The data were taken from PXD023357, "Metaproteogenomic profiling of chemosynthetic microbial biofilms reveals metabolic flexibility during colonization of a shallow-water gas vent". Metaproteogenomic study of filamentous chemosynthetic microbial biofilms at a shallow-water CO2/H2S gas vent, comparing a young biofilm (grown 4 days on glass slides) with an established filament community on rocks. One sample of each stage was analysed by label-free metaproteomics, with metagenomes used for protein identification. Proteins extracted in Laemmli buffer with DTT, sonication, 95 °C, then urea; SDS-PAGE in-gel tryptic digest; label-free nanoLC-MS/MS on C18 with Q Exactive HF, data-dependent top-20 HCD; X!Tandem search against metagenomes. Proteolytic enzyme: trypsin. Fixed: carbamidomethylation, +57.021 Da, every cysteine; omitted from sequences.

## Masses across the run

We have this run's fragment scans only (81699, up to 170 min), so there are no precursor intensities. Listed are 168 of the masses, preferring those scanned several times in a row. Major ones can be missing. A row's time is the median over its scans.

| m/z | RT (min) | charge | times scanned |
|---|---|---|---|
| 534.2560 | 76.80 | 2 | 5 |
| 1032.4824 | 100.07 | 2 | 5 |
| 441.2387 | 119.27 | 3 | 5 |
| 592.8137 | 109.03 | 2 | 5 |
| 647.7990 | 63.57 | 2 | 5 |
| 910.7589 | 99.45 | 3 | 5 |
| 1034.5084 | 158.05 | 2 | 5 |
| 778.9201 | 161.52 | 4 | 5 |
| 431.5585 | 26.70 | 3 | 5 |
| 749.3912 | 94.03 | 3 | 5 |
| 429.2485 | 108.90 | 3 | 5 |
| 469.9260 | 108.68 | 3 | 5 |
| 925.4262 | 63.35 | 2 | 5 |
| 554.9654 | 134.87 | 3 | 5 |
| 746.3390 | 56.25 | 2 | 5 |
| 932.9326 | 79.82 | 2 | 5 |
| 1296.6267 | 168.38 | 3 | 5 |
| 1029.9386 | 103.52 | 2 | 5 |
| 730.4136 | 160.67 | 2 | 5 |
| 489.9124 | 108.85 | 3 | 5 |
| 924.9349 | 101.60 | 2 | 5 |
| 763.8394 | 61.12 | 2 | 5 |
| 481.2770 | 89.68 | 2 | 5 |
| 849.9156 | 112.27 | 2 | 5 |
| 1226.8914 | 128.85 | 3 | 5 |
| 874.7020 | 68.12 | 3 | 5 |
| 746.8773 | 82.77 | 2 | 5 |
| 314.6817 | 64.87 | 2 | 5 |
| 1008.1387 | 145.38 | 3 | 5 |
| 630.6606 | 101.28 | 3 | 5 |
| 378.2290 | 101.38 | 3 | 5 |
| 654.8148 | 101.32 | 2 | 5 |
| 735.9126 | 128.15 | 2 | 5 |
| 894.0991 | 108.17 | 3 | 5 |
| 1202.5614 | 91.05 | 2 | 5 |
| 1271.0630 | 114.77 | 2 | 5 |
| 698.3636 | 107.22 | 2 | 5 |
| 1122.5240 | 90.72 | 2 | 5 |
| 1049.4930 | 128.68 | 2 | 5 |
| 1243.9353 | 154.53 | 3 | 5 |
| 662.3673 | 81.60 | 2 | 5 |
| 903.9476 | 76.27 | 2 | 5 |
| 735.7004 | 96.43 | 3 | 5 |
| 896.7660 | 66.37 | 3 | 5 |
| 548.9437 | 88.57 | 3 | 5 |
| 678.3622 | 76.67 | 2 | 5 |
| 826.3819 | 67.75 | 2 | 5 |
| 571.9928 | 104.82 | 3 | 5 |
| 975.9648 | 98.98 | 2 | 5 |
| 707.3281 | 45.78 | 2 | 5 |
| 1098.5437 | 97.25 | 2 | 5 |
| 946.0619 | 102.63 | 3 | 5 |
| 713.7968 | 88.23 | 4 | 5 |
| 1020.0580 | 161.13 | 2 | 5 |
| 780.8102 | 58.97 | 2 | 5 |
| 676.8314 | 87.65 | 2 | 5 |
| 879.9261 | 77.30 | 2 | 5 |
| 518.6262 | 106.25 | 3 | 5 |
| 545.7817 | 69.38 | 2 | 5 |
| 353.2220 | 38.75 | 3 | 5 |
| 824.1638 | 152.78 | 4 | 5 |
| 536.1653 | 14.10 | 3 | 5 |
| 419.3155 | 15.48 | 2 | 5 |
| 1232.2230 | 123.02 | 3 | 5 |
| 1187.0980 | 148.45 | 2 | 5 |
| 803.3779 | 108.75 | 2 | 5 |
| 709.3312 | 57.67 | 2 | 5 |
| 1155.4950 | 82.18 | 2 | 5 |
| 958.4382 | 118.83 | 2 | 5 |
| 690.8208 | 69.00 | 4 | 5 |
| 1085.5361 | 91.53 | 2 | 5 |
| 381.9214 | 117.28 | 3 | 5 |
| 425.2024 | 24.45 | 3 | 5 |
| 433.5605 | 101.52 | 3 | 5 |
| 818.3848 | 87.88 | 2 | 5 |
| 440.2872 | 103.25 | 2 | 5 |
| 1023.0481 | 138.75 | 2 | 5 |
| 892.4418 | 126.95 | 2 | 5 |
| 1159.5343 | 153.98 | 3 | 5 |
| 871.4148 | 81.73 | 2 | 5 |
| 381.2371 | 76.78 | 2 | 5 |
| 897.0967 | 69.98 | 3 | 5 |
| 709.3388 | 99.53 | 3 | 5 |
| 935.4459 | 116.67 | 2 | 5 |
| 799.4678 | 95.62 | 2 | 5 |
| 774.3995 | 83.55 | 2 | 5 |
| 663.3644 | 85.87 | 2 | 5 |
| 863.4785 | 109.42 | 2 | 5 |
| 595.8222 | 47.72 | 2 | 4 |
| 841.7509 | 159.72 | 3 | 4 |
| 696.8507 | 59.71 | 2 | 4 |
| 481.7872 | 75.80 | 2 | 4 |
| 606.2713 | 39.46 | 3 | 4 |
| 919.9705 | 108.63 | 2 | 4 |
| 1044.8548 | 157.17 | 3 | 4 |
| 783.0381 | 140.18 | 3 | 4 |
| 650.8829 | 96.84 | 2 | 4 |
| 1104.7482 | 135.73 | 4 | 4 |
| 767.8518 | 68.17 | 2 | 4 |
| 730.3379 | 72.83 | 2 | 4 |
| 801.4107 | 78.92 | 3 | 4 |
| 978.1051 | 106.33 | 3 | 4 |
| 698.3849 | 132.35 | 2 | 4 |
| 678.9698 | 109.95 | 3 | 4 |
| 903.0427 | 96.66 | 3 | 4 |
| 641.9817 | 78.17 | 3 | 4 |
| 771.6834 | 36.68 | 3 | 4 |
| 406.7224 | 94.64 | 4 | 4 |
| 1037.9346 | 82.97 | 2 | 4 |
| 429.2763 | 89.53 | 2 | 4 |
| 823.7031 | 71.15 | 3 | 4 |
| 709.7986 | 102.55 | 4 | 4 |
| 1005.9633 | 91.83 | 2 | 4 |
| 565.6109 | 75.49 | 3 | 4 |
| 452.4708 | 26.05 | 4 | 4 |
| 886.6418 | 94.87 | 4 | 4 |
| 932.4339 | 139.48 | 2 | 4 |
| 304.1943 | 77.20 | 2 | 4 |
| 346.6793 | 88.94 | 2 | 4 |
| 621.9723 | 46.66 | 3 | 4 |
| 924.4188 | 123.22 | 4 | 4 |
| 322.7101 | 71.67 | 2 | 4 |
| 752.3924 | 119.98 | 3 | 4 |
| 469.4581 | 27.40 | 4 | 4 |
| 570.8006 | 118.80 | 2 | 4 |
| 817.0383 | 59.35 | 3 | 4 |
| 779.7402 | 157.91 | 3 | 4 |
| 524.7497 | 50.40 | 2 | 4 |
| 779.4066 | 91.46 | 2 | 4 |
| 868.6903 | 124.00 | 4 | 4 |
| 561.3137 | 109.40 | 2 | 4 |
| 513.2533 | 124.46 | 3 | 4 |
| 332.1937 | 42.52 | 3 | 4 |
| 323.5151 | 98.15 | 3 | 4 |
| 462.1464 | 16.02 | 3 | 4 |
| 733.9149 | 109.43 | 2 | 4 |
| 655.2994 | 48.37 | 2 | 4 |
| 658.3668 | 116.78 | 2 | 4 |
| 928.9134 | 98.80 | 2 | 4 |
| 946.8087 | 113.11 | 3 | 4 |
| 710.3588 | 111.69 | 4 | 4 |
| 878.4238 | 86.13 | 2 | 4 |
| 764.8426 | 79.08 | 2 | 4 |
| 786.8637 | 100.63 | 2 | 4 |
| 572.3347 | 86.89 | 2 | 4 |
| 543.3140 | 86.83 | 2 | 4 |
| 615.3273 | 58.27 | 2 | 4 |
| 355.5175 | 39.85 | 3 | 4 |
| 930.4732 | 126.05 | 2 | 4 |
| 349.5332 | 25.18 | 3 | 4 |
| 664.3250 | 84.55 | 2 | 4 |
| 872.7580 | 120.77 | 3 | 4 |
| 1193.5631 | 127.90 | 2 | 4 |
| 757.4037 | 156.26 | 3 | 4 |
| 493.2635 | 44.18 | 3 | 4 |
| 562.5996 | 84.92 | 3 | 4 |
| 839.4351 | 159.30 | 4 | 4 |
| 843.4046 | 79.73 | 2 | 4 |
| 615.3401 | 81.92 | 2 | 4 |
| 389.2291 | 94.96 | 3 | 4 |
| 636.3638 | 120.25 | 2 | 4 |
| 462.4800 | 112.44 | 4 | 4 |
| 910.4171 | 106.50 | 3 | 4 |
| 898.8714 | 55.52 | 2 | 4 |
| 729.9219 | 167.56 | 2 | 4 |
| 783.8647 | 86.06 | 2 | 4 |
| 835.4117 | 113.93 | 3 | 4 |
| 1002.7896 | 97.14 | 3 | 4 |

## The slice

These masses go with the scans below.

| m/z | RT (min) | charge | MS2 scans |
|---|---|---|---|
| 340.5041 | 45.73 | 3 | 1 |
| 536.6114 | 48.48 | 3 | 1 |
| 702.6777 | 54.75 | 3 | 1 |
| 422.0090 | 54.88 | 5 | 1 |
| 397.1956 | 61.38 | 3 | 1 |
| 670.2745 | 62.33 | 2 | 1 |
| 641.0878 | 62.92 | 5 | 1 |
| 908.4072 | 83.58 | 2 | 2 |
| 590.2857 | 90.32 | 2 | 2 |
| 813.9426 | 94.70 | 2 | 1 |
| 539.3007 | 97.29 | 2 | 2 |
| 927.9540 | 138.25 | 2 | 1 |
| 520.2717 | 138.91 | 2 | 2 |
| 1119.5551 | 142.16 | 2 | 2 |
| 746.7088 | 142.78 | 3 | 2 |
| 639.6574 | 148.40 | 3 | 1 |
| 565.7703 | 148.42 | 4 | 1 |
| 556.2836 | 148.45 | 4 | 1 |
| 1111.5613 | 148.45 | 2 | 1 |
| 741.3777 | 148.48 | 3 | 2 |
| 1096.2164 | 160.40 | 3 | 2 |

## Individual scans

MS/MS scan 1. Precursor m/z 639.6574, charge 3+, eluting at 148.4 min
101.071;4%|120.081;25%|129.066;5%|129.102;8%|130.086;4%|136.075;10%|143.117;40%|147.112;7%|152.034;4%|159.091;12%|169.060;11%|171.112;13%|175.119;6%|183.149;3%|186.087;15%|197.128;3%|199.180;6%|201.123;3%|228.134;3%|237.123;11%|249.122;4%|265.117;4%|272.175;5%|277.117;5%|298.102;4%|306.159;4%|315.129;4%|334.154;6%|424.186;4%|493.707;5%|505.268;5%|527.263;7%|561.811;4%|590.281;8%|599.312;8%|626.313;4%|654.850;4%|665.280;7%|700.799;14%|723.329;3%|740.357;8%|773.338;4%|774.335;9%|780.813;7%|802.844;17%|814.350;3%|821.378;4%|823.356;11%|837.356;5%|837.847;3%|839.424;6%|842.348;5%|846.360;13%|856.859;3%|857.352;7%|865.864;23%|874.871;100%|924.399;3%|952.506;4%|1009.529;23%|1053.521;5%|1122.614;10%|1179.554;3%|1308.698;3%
Best match: GQEFFWIGLVNHQWR (99%)
Ions assigned:
101.071 Imm-Q
120.081 Imm-F
159.091 Imm-W
169.060 b_2-NH3
175.119 y_1
186.087 b_2
298.102 b_3-NH3
315.129 b_3
424.186 internal-EFF
505.268 y_8²⁺
561.811 y_9²⁺
626.313 y_4
654.850 y_10²⁺
723.329 y_5-NH3
740.357 y_5
839.424 y_6
952.506 y_7
1009.529 y_8
1122.614 y_9
1308.698 y_10

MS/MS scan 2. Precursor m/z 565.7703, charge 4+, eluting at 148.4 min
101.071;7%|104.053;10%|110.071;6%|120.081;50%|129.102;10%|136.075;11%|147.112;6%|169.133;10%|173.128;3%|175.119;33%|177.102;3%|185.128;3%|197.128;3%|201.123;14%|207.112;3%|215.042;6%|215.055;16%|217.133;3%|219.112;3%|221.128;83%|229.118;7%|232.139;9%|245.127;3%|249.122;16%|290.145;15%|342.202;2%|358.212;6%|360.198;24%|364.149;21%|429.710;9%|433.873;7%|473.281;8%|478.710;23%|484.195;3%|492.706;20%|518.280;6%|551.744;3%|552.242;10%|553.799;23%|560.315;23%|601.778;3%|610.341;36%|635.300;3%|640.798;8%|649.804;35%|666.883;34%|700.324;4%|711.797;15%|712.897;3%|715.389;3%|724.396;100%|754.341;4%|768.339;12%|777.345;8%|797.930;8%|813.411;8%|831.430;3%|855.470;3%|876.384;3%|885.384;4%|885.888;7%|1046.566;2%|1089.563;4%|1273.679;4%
Best match: ETDKPFLMPVEDIFSIQGR, carrying a calcium ion in place of two protons (+37.947 Da) at an undetermined site (90%)
Ions assigned:
101.071 Imm-Q
104.053 Imm-M
120.081 Imm-F
175.119 y_1
232.139 y_2
358.212 internal-PFL
360.198 y_3
473.281 y_4
551.744 y_9²⁺
560.315 y_5
640.798 y_11-H2O²⁺
649.804 y_11²⁺
700.324 b_6-H2O
711.797 b_12-H2O²⁺
768.339 b_13-H2O²⁺
777.345 b_13²⁺
813.411 b_7-H2O
831.430 b_7
885.384 b_15-H2O²⁺
885.888 b_15-NH3²⁺

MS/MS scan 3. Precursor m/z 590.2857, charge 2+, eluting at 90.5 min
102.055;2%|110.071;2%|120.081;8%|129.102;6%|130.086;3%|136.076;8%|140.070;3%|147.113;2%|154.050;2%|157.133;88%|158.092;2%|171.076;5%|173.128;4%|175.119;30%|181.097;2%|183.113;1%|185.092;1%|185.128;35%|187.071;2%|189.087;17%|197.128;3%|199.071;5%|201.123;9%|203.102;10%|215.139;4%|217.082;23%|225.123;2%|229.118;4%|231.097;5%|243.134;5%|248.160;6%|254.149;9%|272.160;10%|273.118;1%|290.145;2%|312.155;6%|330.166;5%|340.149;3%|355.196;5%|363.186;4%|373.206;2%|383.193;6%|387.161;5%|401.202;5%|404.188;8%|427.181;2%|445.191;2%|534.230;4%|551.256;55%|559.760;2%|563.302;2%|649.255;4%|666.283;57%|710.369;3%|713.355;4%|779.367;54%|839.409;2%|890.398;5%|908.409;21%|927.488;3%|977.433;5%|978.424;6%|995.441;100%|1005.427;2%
Best match: ALSELDFNDR (99%)
Ions assigned:
102.055 Imm-E
120.081 Imm-F
157.133 a_2
158.092 y_1-NH3
173.128 internal-LS-CO
175.119 y_1
183.113 internal-LS-H2O
185.128 b_2
189.087 internal-SE-CO
199.071 internal-SE-H2O
201.123 internal-LS
215.139 internal-EL-CO
217.082 internal-SE
225.123 internal-EL-H2O
229.118 internal-LD
243.134 internal-EL
254.149 b_3-H2O
272.160 b_3
273.118 y_2-NH3
290.145 y_2
312.155 internal-LSE-H2O
330.166 internal-LSE
373.206 a_4
383.193 b_4-H2O
387.161 y_3-NH3
401.202 b_4
404.188 y_3
445.191 internal-SELD
534.230 y_4-NH3
551.256 y_4
649.255 y_5-NH3
666.283 y_5
779.367 y_6
890.398 y_7-H2O
908.409 y_7
977.433 y_8-H2O
995.441 y_8

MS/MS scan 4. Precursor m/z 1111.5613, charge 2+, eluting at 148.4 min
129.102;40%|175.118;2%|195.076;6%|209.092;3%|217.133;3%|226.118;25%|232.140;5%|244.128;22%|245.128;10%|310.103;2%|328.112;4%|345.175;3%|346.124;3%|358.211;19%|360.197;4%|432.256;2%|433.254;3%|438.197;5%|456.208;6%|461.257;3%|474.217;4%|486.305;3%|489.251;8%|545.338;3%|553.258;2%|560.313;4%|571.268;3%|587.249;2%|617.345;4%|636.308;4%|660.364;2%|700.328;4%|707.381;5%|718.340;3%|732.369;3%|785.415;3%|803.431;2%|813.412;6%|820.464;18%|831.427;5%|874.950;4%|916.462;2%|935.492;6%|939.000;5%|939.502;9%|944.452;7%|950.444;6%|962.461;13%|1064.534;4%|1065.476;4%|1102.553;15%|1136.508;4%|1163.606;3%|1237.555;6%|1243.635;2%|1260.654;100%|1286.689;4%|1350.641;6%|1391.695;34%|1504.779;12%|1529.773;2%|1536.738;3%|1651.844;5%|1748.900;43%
Compared with scan 2, this peptide measures about 37.94 Da lighter. Recurring here: scan 2's b_7, y_1, y_2, y_3 and y_5.
Best match: ETDKPFLMPVEDIFSIQGR (99%)
Ions assigned:
175.118 y_1
217.133 internal-PF-CO
232.140 y_2
244.128 internal-DK
245.128 internal-PF
328.112 b_3-H2O
345.175 internal-TDK
346.124 b_3
358.211 internal-PFL
360.197 y_3
456.208 b_4-H2O
474.217 b_4
486.305 internal-KPFL
489.251 internal-PFLM
553.258 b_5-H2O
560.313 y_5
571.268 b_5
700.328 b_6-H2O
707.381 y_6
718.340 b_6
803.431 y_7-NH3
813.412 b_7-H2O
820.464 y_7
831.427 b_7
874.950 y_15²⁺
935.492 y_8
939.000 y_16²⁺
939.502 y_16²⁺+i
944.452 b_8-H2O
962.461 b_8
1064.534 y_9
1102.553 prec-H2O²⁺
1163.606 y_10
1243.635 y_11-NH3
1260.654 y_11
1391.695 y_12
1504.779 y_13
1651.844 y_14
1748.900 y_15

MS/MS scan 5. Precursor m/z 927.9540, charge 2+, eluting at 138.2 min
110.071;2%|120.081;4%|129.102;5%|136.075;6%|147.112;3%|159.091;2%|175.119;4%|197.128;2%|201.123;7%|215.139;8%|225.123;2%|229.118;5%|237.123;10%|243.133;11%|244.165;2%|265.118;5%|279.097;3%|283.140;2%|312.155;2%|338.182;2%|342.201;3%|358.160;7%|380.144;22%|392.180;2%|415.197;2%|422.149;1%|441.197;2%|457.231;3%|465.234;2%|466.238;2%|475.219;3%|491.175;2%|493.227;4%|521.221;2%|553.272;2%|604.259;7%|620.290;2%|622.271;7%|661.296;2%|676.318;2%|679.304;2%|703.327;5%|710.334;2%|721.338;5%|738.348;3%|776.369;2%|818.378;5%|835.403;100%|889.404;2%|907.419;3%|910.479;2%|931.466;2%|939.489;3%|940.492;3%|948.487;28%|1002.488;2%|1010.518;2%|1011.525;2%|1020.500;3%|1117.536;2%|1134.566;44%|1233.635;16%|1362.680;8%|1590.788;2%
Best match: TYDLEVWLPGQQSYR (99%)
Ions assigned:
136.075 Imm-Y
159.091 Imm-W
175.119 y_1
201.123 internal-DL-CO
215.139 internal-LE-CO
225.123 internal-LE-H2O
229.118 internal-DL
237.123 a_2
243.133 internal-LE
265.118 b_2
279.097 internal-YD
283.140 internal-PGQ
338.182 y_2
342.201 internal-LEV
358.160 internal-DLE
380.144 b_3
392.180 internal-YDL
415.197 internal-EVW
457.231 internal-DLEV
465.234 a_4
466.238 y_8-NH3²⁺
475.219 b_4-H2O
493.227 b_4
521.221 internal-YDLE
553.272 y_4
604.259 b_5-H2O
622.271 b_5
661.296 internal-PGQQSY
703.327 b_6-H2O
721.338 b_6
738.348 y_6
818.378 y_7-NH3
835.403 y_7
889.404 b_7-H2O
907.419 b_7
931.466 y_8-NH3
948.487 y_8
1002.488 b_8-H2O
1020.500 b_8
1134.566 y_9
1233.635 y_10
1362.680 y_11
1590.788 y_13

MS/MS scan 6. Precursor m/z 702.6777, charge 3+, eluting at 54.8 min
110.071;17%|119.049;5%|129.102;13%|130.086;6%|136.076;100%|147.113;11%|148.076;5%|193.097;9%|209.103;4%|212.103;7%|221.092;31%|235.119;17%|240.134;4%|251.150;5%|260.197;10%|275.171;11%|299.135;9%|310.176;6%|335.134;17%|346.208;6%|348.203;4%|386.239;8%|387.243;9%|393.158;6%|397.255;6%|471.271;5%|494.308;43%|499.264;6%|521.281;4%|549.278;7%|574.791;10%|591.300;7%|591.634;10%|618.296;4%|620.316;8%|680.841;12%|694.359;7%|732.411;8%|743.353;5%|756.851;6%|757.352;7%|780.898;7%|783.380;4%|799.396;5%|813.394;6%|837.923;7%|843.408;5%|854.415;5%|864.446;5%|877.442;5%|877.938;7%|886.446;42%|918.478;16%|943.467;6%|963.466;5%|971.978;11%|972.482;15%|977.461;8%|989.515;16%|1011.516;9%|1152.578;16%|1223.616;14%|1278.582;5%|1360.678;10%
Best match: YGNPNSLHAYAGETHPHIK (99%)
Ions assigned:
110.071 Imm-H
129.102 y_1-H2O
130.086 y_1-NH3
136.076 Imm-Y
147.113 y_1
193.097 a_2
209.103 internal-HA
212.103 internal-NP
221.092 b_2
235.119 internal-HP
251.150 internal-LH
260.197 y_2
299.135 internal-PNS
335.134 b_3
348.203 internal-PHI
397.255 y_3
494.308 y_4
549.278 internal-PNSLH
591.300 y_16³⁺
591.634 y_16³⁺+i
620.316 internal-PNSLHA
680.841 y_12²⁺
732.411 y_6
780.898 y_14²⁺
837.923 y_15²⁺
877.442 y_16-H2O²⁺
877.938 y_16-NH3²⁺
886.446 y_16²⁺
918.478 y_8
943.467 y_17²⁺
963.466 y_18-NH3²⁺
971.978 y_18²⁺
972.482 y_9-NH3
989.515 y_9
1152.578 y_10
1223.616 y_11
1360.678 y_12

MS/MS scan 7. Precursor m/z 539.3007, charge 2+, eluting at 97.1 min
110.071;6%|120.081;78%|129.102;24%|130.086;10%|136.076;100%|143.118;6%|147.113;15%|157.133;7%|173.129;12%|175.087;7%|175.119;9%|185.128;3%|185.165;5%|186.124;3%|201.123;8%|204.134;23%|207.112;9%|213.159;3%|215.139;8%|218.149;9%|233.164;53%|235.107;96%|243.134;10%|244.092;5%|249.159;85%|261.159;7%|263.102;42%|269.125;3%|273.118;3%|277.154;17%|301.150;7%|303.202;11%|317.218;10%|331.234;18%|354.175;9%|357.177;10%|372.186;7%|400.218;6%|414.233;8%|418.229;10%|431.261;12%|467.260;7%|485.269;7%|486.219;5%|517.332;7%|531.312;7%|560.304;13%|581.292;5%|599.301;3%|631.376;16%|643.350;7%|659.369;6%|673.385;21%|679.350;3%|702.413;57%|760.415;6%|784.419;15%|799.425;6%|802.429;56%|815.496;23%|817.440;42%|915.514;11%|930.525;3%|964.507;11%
Best match: LFGTQIDVGK (99%)
Ions assigned:
120.081 Imm-F
129.102 y_1-H2O
130.086 y_1-NH3
147.113 y_1
186.124 y_2-H2O
204.134 y_2
233.164 a_2
261.159 b_2
303.202 y_3
357.177 internal-QID
400.218 y_4-H2O
418.229 y_4
531.312 y_5
643.350 b_6-NH3
659.369 y_6
760.415 y_7
799.425 y_8-H2O
817.440 y_8
964.507 y_9

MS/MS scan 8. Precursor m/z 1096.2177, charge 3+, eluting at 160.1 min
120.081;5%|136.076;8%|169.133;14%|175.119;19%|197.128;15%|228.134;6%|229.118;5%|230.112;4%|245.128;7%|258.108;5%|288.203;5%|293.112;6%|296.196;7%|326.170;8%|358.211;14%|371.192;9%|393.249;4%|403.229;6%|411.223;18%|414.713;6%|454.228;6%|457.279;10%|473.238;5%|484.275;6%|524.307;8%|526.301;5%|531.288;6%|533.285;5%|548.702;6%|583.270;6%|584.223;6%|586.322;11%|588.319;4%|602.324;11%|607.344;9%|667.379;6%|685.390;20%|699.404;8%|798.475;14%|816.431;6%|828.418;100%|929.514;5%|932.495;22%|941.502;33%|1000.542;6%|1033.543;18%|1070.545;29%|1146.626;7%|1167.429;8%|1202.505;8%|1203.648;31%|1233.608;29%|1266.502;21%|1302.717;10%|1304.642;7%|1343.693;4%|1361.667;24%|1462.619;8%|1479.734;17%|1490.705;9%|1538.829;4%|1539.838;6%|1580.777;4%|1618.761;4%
Best match: IDLPFLVMATQNPVEQEGAYELPEAQLDR (99%)
Ions assigned:
120.081 Imm-F
136.076 Imm-Y
169.133 internal-PV-CO
175.119 y_1
197.128 internal-PV
229.118 b_2
230.112 internal-TQ
245.128 internal-PF
258.108 internal-EQ
293.112 internal-YE
326.170 internal-DLP
358.211 internal-LPF
403.229 y_3
411.223 internal-LPEA
414.713 y_7²⁺
454.228 internal-PVEQ
457.279 internal-PFLV
473.238 internal-DLPF
531.288 y_4
583.270 internal-PVEQE
586.322 b_5
588.319 internal-PFLVM
602.324 y_5
699.404 b_6
798.475 b_7
828.418 y_7
929.514 b_8
941.502 y_8
1000.542 b_9
1070.545 y_9
1233.608 y_10
1304.642 y_11
1343.693 b_12
1361.667 y_12
1490.705 y_13
1618.761 y_14

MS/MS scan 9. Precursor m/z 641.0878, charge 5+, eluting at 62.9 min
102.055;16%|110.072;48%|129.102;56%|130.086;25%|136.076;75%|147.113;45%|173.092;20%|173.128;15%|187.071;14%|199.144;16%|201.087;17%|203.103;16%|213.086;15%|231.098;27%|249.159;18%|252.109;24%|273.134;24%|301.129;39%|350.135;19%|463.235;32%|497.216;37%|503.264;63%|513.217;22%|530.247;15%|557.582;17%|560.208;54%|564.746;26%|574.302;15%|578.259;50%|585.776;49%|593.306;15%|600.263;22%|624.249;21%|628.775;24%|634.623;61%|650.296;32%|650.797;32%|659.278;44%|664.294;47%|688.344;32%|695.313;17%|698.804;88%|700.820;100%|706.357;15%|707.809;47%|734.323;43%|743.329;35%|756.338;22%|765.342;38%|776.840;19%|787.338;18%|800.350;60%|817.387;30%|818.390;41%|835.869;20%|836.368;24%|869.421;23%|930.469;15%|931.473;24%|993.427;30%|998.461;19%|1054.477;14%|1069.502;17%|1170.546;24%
Best match: HYDSGVQFGHAGASANAESETAEYKNNAM[Oxidation]K as its M+1 isotope (90%)
Ions assigned:
102.055 Imm-E
110.072 Imm-H
129.102 y_1-H2O
130.086 y_1-NH3
136.076 Imm-Y
147.113 y_1
173.092 internal-TA
201.087 internal-AE
203.103 internal-ET-CO
213.086 internal-ET-H2O
231.098 internal-ET
273.134 a_2
301.129 b_2
557.582 b_17³⁺
560.208 b_5
564.746 b_10²⁺
600.263 b_11²⁺
628.775 b_12²⁺
659.278 b_6
664.294 b_13²⁺
698.804 b_14-H2O²⁺
707.809 b_14²⁺
734.323 b_15-H2O²⁺
743.329 b_15²⁺
756.338 y_22³⁺
787.338 b_7
800.350 b_16²⁺
835.869 b_17²⁺
836.368 b_17²⁺+i

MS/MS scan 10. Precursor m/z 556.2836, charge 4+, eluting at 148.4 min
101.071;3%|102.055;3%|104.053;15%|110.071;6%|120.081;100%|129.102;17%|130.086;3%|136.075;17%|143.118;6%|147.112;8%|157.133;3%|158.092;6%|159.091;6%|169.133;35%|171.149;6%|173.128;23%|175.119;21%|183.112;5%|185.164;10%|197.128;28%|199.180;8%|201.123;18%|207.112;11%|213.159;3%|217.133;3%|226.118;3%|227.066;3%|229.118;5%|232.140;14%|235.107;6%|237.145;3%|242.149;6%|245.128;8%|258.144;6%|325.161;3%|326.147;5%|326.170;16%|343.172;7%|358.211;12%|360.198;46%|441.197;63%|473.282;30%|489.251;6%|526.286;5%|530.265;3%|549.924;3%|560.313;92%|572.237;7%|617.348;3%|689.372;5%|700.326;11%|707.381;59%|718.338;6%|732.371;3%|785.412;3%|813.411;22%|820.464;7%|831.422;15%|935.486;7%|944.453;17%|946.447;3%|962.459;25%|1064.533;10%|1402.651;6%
Same neutral mass as scan 4, at another charge and at about the same time. The peaks in common include that scan's y_1, y_2, y_3, y_5, y_6, y_7, y_8 and y_9.
Best match: ETDKPFLMPVEDIFSIQGR (99%)
Ions assigned:
101.071 Imm-Q
102.055 a_1
104.053 Imm-M
120.081 Imm-F
158.092 y_1-NH3
169.133 internal-PV-CO
173.128 internal-SI-CO
175.119 y_1
183.112 internal-SI-H2O
197.128 internal-PV
201.123 internal-SI
207.112 internal-FS-CO
217.133 internal-PF-CO
229.118 internal-VE
232.140 y_2
235.107 internal-FS
237.145 y_4²⁺
242.149 internal-IQ
245.128 internal-PF
326.170 internal-PVE
343.172 y_3-NH3
358.211 internal-PFL
360.198 y_3
441.197 internal-PVED
473.282 y_4
489.251 internal-PFLM
530.265 b_9²⁺
560.313 y_5
689.372 y_6-H2O
700.326 b_6-H2O
707.381 y_6
718.338 b_6
813.411 b_7-H2O
820.464 y_7
831.422 b_7
935.486 y_8
944.453 b_8-H2O
962.459 b_8
1064.533 y_9
1402.651 b_12

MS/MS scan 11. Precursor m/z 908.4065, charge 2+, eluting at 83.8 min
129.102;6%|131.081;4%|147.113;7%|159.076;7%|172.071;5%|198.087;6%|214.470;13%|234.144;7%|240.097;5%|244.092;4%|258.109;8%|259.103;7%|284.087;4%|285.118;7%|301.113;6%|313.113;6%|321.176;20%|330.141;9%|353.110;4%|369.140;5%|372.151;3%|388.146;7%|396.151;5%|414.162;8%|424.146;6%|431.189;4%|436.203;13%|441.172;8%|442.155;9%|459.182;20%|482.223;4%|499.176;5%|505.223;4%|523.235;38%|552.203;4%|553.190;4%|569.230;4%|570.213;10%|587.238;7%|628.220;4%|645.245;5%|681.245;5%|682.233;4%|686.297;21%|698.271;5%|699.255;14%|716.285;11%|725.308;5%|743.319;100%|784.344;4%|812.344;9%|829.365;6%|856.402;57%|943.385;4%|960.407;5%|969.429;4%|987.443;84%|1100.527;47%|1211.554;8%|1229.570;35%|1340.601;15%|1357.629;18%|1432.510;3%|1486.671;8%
Best match: ASGNQ[Deamidated]QEIM[Oxidation]LGYSDSAK (90%)
Ions assigned:
129.102 y_1-H2O
131.081 a_2
147.113 y_1
159.076 b_2
172.071 internal-GN
198.087 b_3-H2O
244.092 internal-NQ[Deamidated]
258.109 internal-Q[Deamidated]Q
259.103 internal-SGN
301.113 internal-GNQ[Deamidated]
313.113 b_4-NH3
330.141 b_4
372.151 internal-NQ[Deamidated]Q
388.146 internal-SGNQ[Deamidated]
431.189 a_5
441.172 b_5-H2O
442.155 b_5-NH3
459.182 b_5
569.230 b_6-H2O
570.213 b_6-NH3
587.238 b_6
698.271 b_7-H2O
699.255 b_7-NH3
716.285 b_7
812.344 b_8-NH3
829.365 b_8
969.429 y_9-H2O
987.443 y_9
1100.527 y_10
1211.554 y_11-H2O
1229.570 y_11
1340.601 y_12-NH3
1357.629 y_12
1486.671 y_13

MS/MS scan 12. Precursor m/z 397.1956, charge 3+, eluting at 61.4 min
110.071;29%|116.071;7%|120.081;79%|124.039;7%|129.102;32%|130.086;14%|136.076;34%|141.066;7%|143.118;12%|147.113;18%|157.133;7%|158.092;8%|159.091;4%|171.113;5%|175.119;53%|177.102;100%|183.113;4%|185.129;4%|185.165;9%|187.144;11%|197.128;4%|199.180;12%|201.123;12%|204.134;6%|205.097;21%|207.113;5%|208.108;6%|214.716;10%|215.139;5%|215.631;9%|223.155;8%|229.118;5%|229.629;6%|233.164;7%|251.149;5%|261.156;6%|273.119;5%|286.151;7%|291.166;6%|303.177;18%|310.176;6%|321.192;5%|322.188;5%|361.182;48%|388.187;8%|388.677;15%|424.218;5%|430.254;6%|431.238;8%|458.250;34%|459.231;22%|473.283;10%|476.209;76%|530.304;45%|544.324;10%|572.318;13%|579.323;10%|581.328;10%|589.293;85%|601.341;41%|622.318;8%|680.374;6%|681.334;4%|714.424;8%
Best match: no peptide assigned

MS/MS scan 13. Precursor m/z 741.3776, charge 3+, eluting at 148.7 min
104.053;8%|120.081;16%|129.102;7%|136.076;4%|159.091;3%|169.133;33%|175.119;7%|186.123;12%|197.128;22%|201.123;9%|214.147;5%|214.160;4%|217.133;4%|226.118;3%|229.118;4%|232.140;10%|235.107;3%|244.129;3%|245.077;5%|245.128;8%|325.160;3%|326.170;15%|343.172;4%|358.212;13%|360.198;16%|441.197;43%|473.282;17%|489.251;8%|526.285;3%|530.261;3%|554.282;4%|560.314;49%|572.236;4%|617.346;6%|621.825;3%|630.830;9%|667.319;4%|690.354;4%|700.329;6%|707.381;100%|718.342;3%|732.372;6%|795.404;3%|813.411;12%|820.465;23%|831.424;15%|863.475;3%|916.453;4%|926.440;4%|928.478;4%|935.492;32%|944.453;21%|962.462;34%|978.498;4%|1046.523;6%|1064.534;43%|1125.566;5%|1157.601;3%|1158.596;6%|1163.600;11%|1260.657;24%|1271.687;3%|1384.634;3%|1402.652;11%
The same neutral mass as scan 4, at another charge and at about the same time. The peaks in common include scan 4's y_3, y_5, y_6, y_7, y_8, y_9, y_10 and y_11.
Best match: ETDKPFLMPVEDIFSIQGR (99%)
Ions assigned:
104.053 Imm-M
120.081 Imm-F
169.133 internal-PV-CO
175.119 y_1
197.128 internal-PV
201.123 internal-SI
217.133 internal-PF-CO
229.118 internal-VE
232.140 y_2
235.107 internal-FS
244.129 internal-DK
245.077 internal-ED
245.128 internal-PF
326.170 internal-PVE
343.172 y_3-NH3
358.212 internal-PFL
360.198 y_3
441.197 internal-PVED
473.282 y_4
489.251 internal-PFLM
530.261 b_9²⁺
554.282 internal-PVEDI
560.314 y_5
621.825 y_11-H2O²⁺
630.830 y_11²⁺
690.354 y_6-NH3
700.329 b_6-H2O
707.381 y_6
718.342 b_6
813.411 b_7-H2O
820.465 y_7
831.424 b_7
935.492 y_8
944.453 b_8-H2O
962.462 b_8
1046.523 y_9-H2O
1064.534 y_9
1163.600 y_10
1260.657 y_11
1384.634 b_12-H2O
1402.652 b_12

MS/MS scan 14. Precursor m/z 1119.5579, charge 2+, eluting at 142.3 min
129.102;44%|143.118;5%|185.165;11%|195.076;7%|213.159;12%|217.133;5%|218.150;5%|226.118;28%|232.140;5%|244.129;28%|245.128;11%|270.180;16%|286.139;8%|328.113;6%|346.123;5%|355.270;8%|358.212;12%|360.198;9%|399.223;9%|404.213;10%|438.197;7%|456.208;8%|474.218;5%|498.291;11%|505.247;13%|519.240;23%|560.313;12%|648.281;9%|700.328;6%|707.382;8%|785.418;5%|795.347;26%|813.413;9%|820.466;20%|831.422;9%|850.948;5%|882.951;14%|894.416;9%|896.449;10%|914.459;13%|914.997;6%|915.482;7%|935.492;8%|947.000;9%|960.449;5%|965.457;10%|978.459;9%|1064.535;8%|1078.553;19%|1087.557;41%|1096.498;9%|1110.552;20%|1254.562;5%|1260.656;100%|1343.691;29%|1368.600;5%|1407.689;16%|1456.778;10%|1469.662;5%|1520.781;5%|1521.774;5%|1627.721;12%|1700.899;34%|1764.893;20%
Against scan 13, this peptide measures about 15.99 Da heavier. The peaks in common include scan 13's y_2, y_3, y_5, y_6, y_7, y_8, y_9 and y_11. Moved by the same mass: that scan's b_8 to 978.459.
Best match: ETDKPFLM[Oxidation]PVEDIFSIQGR (99%)
Ions assigned:
232.140 y_2
328.113 b_3-H2O
346.123 b_3
358.212 internal-PFL
360.198 y_3
456.208 b_4-H2O
474.218 b_4
505.247 internal-PFLM[Oxidation]
560.313 y_5
700.328 b_6-H2O
707.382 y_6
813.413 b_7-H2O
820.466 y_7
831.422 b_7
850.948 y_15-CH4SO²⁺
882.951 y_15²⁺
914.459 b_8-CH4SO
914.997 y_16-CH4SO²⁺
935.492 y_8
947.000 y_16²⁺
960.449 b_8-H2O
978.459 b_8
1064.535 y_9
1087.557 prec-CH4SO²⁺
1110.552 prec-H2O²⁺
1260.656 y_11
1343.691 y_12-CH4SO
1407.689 y_12
1456.778 y_13-CH4SO
1520.781 y_13
1521.774 y_13+i
1700.899 y_15-CH4SO
1764.893 y_15

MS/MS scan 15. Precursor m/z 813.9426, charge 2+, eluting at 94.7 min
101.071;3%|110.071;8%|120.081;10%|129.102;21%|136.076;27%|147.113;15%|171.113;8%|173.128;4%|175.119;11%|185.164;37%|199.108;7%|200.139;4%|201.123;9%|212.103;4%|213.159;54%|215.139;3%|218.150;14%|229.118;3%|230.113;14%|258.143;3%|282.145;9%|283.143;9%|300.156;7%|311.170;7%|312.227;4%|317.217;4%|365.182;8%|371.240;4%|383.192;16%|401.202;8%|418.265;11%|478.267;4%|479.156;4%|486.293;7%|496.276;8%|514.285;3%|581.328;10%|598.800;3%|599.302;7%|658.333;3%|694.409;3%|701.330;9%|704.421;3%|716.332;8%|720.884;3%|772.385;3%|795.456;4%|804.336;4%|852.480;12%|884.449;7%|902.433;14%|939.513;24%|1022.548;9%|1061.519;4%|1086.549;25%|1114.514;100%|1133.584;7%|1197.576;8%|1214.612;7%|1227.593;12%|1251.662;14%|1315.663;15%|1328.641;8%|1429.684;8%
Best match: VLVTQM[Oxidation]SGTLYTVAK (99%)
Ions assigned:
101.071 Imm-Q
129.102 y_1-H2O
136.076 Imm-Y
147.113 y_1
171.113 internal-VA
185.164 a_2
200.139 y_2-H2O
201.123 y_2-NH3
212.103 internal-TQ-H2O
213.159 b_2
215.139 internal-TL
218.150 y_2
230.113 internal-TQ
312.227 b_3
317.217 y_3
418.265 y_4
581.328 y_5
598.800 y_11-H2O²⁺
658.333 y_12²⁺
694.409 y_6
795.456 y_7
852.480 y_8
939.513 y_9
1022.548 y_10-CH4SO
1086.549 y_10
1197.576 y_11-NH3
1214.612 y_11
1251.662 y_12-CH4SO
1315.663 y_12

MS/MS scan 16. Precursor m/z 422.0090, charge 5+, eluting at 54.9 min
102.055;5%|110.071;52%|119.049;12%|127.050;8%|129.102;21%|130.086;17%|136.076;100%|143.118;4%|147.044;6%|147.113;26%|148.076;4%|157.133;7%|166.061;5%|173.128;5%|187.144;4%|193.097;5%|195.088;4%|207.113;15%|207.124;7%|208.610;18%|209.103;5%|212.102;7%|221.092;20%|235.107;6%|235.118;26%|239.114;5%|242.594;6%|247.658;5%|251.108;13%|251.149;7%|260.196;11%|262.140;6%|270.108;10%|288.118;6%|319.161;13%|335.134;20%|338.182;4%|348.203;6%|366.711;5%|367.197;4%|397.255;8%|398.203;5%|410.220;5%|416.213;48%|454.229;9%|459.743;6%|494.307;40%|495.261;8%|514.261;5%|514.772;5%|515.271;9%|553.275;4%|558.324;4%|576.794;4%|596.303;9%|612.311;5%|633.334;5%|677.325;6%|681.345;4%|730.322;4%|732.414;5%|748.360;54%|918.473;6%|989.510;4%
Same neutral mass as scan 6, at another charge and at about the same time. Recurring here: that scan's b_3, y_1, y_2, y_3, y_4, y_6, y_8 and y_9.
Best match: YGNPNSLHAYAGETHPHIK (99%)
Ions assigned:
102.055 Imm-E
110.071 Imm-H
129.102 y_1-H2O
130.086 y_1-NH3
136.076 Imm-Y
147.113 y_1
193.097 a_2
207.113 internal-AY-CO
207.124 internal-HP-CO
209.103 internal-HA
212.102 internal-NP
221.092 b_2
235.107 internal-AY
235.118 internal-HP
239.114 internal-TH
247.658 y_4²⁺
251.149 internal-LH
260.196 y_2
270.108 internal-GET-H2O
288.118 internal-GET
335.134 b_3
338.182 internal-SLH
348.203 internal-PHI
366.711 y_6²⁺
397.255 y_3
454.229 y_12³⁺
459.743 y_8²⁺
494.307 y_4
495.261 y_9²⁺
576.794 y_10²⁺
612.311 y_11²⁺
732.414 y_6
918.473 y_8
989.510 y_9

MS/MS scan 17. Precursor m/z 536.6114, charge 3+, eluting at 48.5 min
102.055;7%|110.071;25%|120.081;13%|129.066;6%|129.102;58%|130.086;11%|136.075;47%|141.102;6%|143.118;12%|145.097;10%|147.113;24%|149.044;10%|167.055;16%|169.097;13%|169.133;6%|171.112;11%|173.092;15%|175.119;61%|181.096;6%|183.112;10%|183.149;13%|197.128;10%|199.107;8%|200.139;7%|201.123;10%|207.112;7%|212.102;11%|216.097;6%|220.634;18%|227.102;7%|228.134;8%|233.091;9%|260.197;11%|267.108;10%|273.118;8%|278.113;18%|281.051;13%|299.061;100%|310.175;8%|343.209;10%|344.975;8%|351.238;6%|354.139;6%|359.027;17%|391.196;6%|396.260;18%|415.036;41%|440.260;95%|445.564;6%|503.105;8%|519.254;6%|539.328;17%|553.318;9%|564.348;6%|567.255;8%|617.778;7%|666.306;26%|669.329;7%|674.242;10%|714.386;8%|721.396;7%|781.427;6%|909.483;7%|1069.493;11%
Best match: KAPVPAM[Oxidation]DNEVPPAR (99%)
Ions assigned:
102.055 Imm-E
175.119 y_1
183.112 b_2-NH3
200.139 b_2
220.634 y_4²⁺
343.209 y_3
396.260 b_4
440.260 y_4
539.328 y_5
564.348 b_6
674.242 internal-PAM[Oxidation]DNE
1069.493 b_10

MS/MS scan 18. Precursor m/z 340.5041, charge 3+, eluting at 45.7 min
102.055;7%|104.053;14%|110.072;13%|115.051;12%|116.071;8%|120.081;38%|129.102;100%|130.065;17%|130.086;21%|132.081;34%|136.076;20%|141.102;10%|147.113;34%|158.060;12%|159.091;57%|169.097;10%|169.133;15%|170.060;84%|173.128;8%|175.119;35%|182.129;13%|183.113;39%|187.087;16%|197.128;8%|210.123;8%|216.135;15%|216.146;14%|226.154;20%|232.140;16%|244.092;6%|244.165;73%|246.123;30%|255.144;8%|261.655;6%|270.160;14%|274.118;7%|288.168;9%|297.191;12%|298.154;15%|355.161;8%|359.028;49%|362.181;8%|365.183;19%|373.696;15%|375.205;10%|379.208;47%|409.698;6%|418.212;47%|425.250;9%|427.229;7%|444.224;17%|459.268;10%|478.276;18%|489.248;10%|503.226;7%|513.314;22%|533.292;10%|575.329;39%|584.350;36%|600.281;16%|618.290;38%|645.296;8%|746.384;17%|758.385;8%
Best match: SWKENMPK (99%)
Ions assigned:
102.055 Imm-E
104.053 Imm-M
129.102 y_1-H2O
130.086 y_1-NH3
147.113 y_1
159.091 Imm-W
226.154 y_2-H2O
244.165 y_2
246.123 a_2
274.118 b_2
365.183 y_6-NH3²⁺
373.696 y_6²⁺
375.205 y_3
444.224 internal-WKE
489.248 y_4
503.226 internal-KENM
600.281 y_5-H2O
618.290 y_5
645.296 b_5
746.384 y_6

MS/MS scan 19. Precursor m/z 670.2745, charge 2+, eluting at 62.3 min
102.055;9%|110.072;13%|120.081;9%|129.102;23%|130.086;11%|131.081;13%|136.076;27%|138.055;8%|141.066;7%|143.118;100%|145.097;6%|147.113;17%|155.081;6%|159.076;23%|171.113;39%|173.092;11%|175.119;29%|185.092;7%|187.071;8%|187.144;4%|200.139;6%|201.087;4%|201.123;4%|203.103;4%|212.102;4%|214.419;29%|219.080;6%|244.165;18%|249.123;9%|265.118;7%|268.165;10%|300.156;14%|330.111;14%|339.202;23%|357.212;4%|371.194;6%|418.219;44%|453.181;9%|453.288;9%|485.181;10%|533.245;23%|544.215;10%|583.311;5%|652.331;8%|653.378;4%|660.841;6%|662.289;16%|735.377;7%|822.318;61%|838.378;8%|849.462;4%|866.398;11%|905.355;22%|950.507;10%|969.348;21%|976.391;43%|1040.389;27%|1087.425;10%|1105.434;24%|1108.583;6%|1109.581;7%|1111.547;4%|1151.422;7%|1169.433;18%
Best match: unassigned

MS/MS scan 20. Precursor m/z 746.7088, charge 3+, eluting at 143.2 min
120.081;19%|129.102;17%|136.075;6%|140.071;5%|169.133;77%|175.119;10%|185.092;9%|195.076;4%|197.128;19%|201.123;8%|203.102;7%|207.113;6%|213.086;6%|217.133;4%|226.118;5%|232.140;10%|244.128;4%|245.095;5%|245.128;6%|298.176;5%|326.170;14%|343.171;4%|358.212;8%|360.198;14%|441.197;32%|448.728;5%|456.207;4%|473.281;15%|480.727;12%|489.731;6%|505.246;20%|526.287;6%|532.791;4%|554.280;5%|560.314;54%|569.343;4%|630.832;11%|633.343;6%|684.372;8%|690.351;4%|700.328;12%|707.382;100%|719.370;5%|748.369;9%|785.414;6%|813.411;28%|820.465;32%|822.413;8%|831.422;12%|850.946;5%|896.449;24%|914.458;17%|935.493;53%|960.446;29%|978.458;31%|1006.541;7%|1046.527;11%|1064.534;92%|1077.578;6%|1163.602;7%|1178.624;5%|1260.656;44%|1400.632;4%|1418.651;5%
The same neutral mass as scan 14, at another charge. Shared peaks include that scan's y_2, y_3, y_5, y_6, y_7, y_8, y_9 and y_11.
Best match: ETDKPFLM[Oxidation]PVEDIFSIQGR (99%)
Ions assigned:
120.081 Imm-F
169.133 internal-PV-CO
175.119 y_1
197.128 internal-PV
201.123 internal-SI
203.102 a_2
213.086 b_2-H2O
217.133 internal-PF-CO
232.140 y_2
244.128 internal-DK
245.095 internal-M[Oxidation]P
245.128 internal-PF
326.170 internal-PVE
343.171 y_3-NH3
358.212 internal-PFL
360.198 y_3
441.197 internal-PVED
456.207 b_4-H2O
473.281 y_4
480.727 b_8-H2O²⁺
489.731 b_8²⁺
505.246 internal-PFLM[Oxidation]
554.280 internal-PVEDI
560.314 y_5
630.832 y_11²⁺
690.351 y_6-NH3
700.328 b_6-H2O
707.382 y_6
813.411 b_7-H2O
820.465 y_7
831.422 b_7
914.458 b_8-CH4SO
935.493 y_8
960.446 b_8-H2O
978.458 b_8
1046.527 y_9-H2O
1064.534 y_9
1163.602 y_10
1260.656 y_11
1400.632 b_12-H2O
1418.651 b_12

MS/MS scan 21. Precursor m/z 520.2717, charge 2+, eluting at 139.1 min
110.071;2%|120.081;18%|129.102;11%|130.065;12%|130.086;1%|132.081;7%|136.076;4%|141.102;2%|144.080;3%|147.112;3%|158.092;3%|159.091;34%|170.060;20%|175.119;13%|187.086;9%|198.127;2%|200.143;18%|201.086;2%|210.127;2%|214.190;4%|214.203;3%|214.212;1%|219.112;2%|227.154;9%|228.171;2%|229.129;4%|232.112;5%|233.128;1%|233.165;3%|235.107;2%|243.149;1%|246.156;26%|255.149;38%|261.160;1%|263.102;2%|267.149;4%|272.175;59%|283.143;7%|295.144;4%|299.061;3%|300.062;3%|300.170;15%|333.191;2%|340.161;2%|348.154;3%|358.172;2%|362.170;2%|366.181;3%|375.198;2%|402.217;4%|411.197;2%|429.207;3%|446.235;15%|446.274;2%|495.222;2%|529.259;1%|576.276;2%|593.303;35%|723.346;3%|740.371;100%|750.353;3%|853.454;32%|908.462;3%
Best match: WLFFAEAR (99%)
Ions assigned:
120.081 Imm-F
158.092 y_1-NH3
159.091 Imm-W
175.119 y_1
201.086 internal-AE
219.112 internal-FA
229.129 y_2-NH3
233.165 internal-LF-CO
246.156 y_2
261.160 internal-LF
267.149 internal-FF-CO
272.175 a_2
295.144 internal-FF
300.170 b_2
348.154 internal-FAE
358.172 y_3-NH3
366.181 internal-FFA
375.198 y_3
429.207 y_4-NH3
446.235 y_4
495.222 internal-FFAE
576.276 y_5-NH3
593.303 y_5
723.346 y_6-NH3
740.371 y_6
853.454 y_7

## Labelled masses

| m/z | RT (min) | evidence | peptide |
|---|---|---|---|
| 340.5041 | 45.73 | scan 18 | SWKENMPK |
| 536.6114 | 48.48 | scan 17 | KAPVPAM[Oxidation]DNEVPPAR |
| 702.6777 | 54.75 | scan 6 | YGNPNSLHAYAGETHPHIK |
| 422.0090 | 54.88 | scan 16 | YGNPNSLHAYAGETHPHIK |
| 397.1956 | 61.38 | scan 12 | unassigned |
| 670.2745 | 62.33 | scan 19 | unassigned |
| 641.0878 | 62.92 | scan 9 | HYDSGVQFGHAGASANAESETAEYKNNAM[Oxidation]K as its M+1 isotope |
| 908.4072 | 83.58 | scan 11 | ASGNQ[Deamidated]QEIM[Oxidation]LGYSDSAK |
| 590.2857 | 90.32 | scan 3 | ALSELDFNDR |
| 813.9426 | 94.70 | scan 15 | VLVTQM[Oxidation]SGTLYTVAK |
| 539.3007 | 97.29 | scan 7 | LFGTQIDVGK |
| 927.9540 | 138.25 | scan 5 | TYDLEVWLPGQQSYR |
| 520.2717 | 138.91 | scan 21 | WLFFAEAR |
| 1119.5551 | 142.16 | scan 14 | ETDKPFLM[Oxidation]PVEDIFSIQGR |
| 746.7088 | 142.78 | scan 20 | ETDKPFLM[Oxidation]PVEDIFSIQGR |
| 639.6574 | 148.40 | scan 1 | GQEFFWIGLVNHQWR |
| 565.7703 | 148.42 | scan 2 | ETDKPFLMPVEDIFSIQGR with a calcium ion in place of two protons (+37.947 Da) (unlocalised) |
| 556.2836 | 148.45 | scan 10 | ETDKPFLMPVEDIFSIQGR |
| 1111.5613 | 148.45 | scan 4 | ETDKPFLMPVEDIFSIQGR |
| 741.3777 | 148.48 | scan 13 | ETDKPFLMPVEDIFSIQGR |
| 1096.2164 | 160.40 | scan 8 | IDLPFLVMATQNPVEQEGAYELPEAQLDR |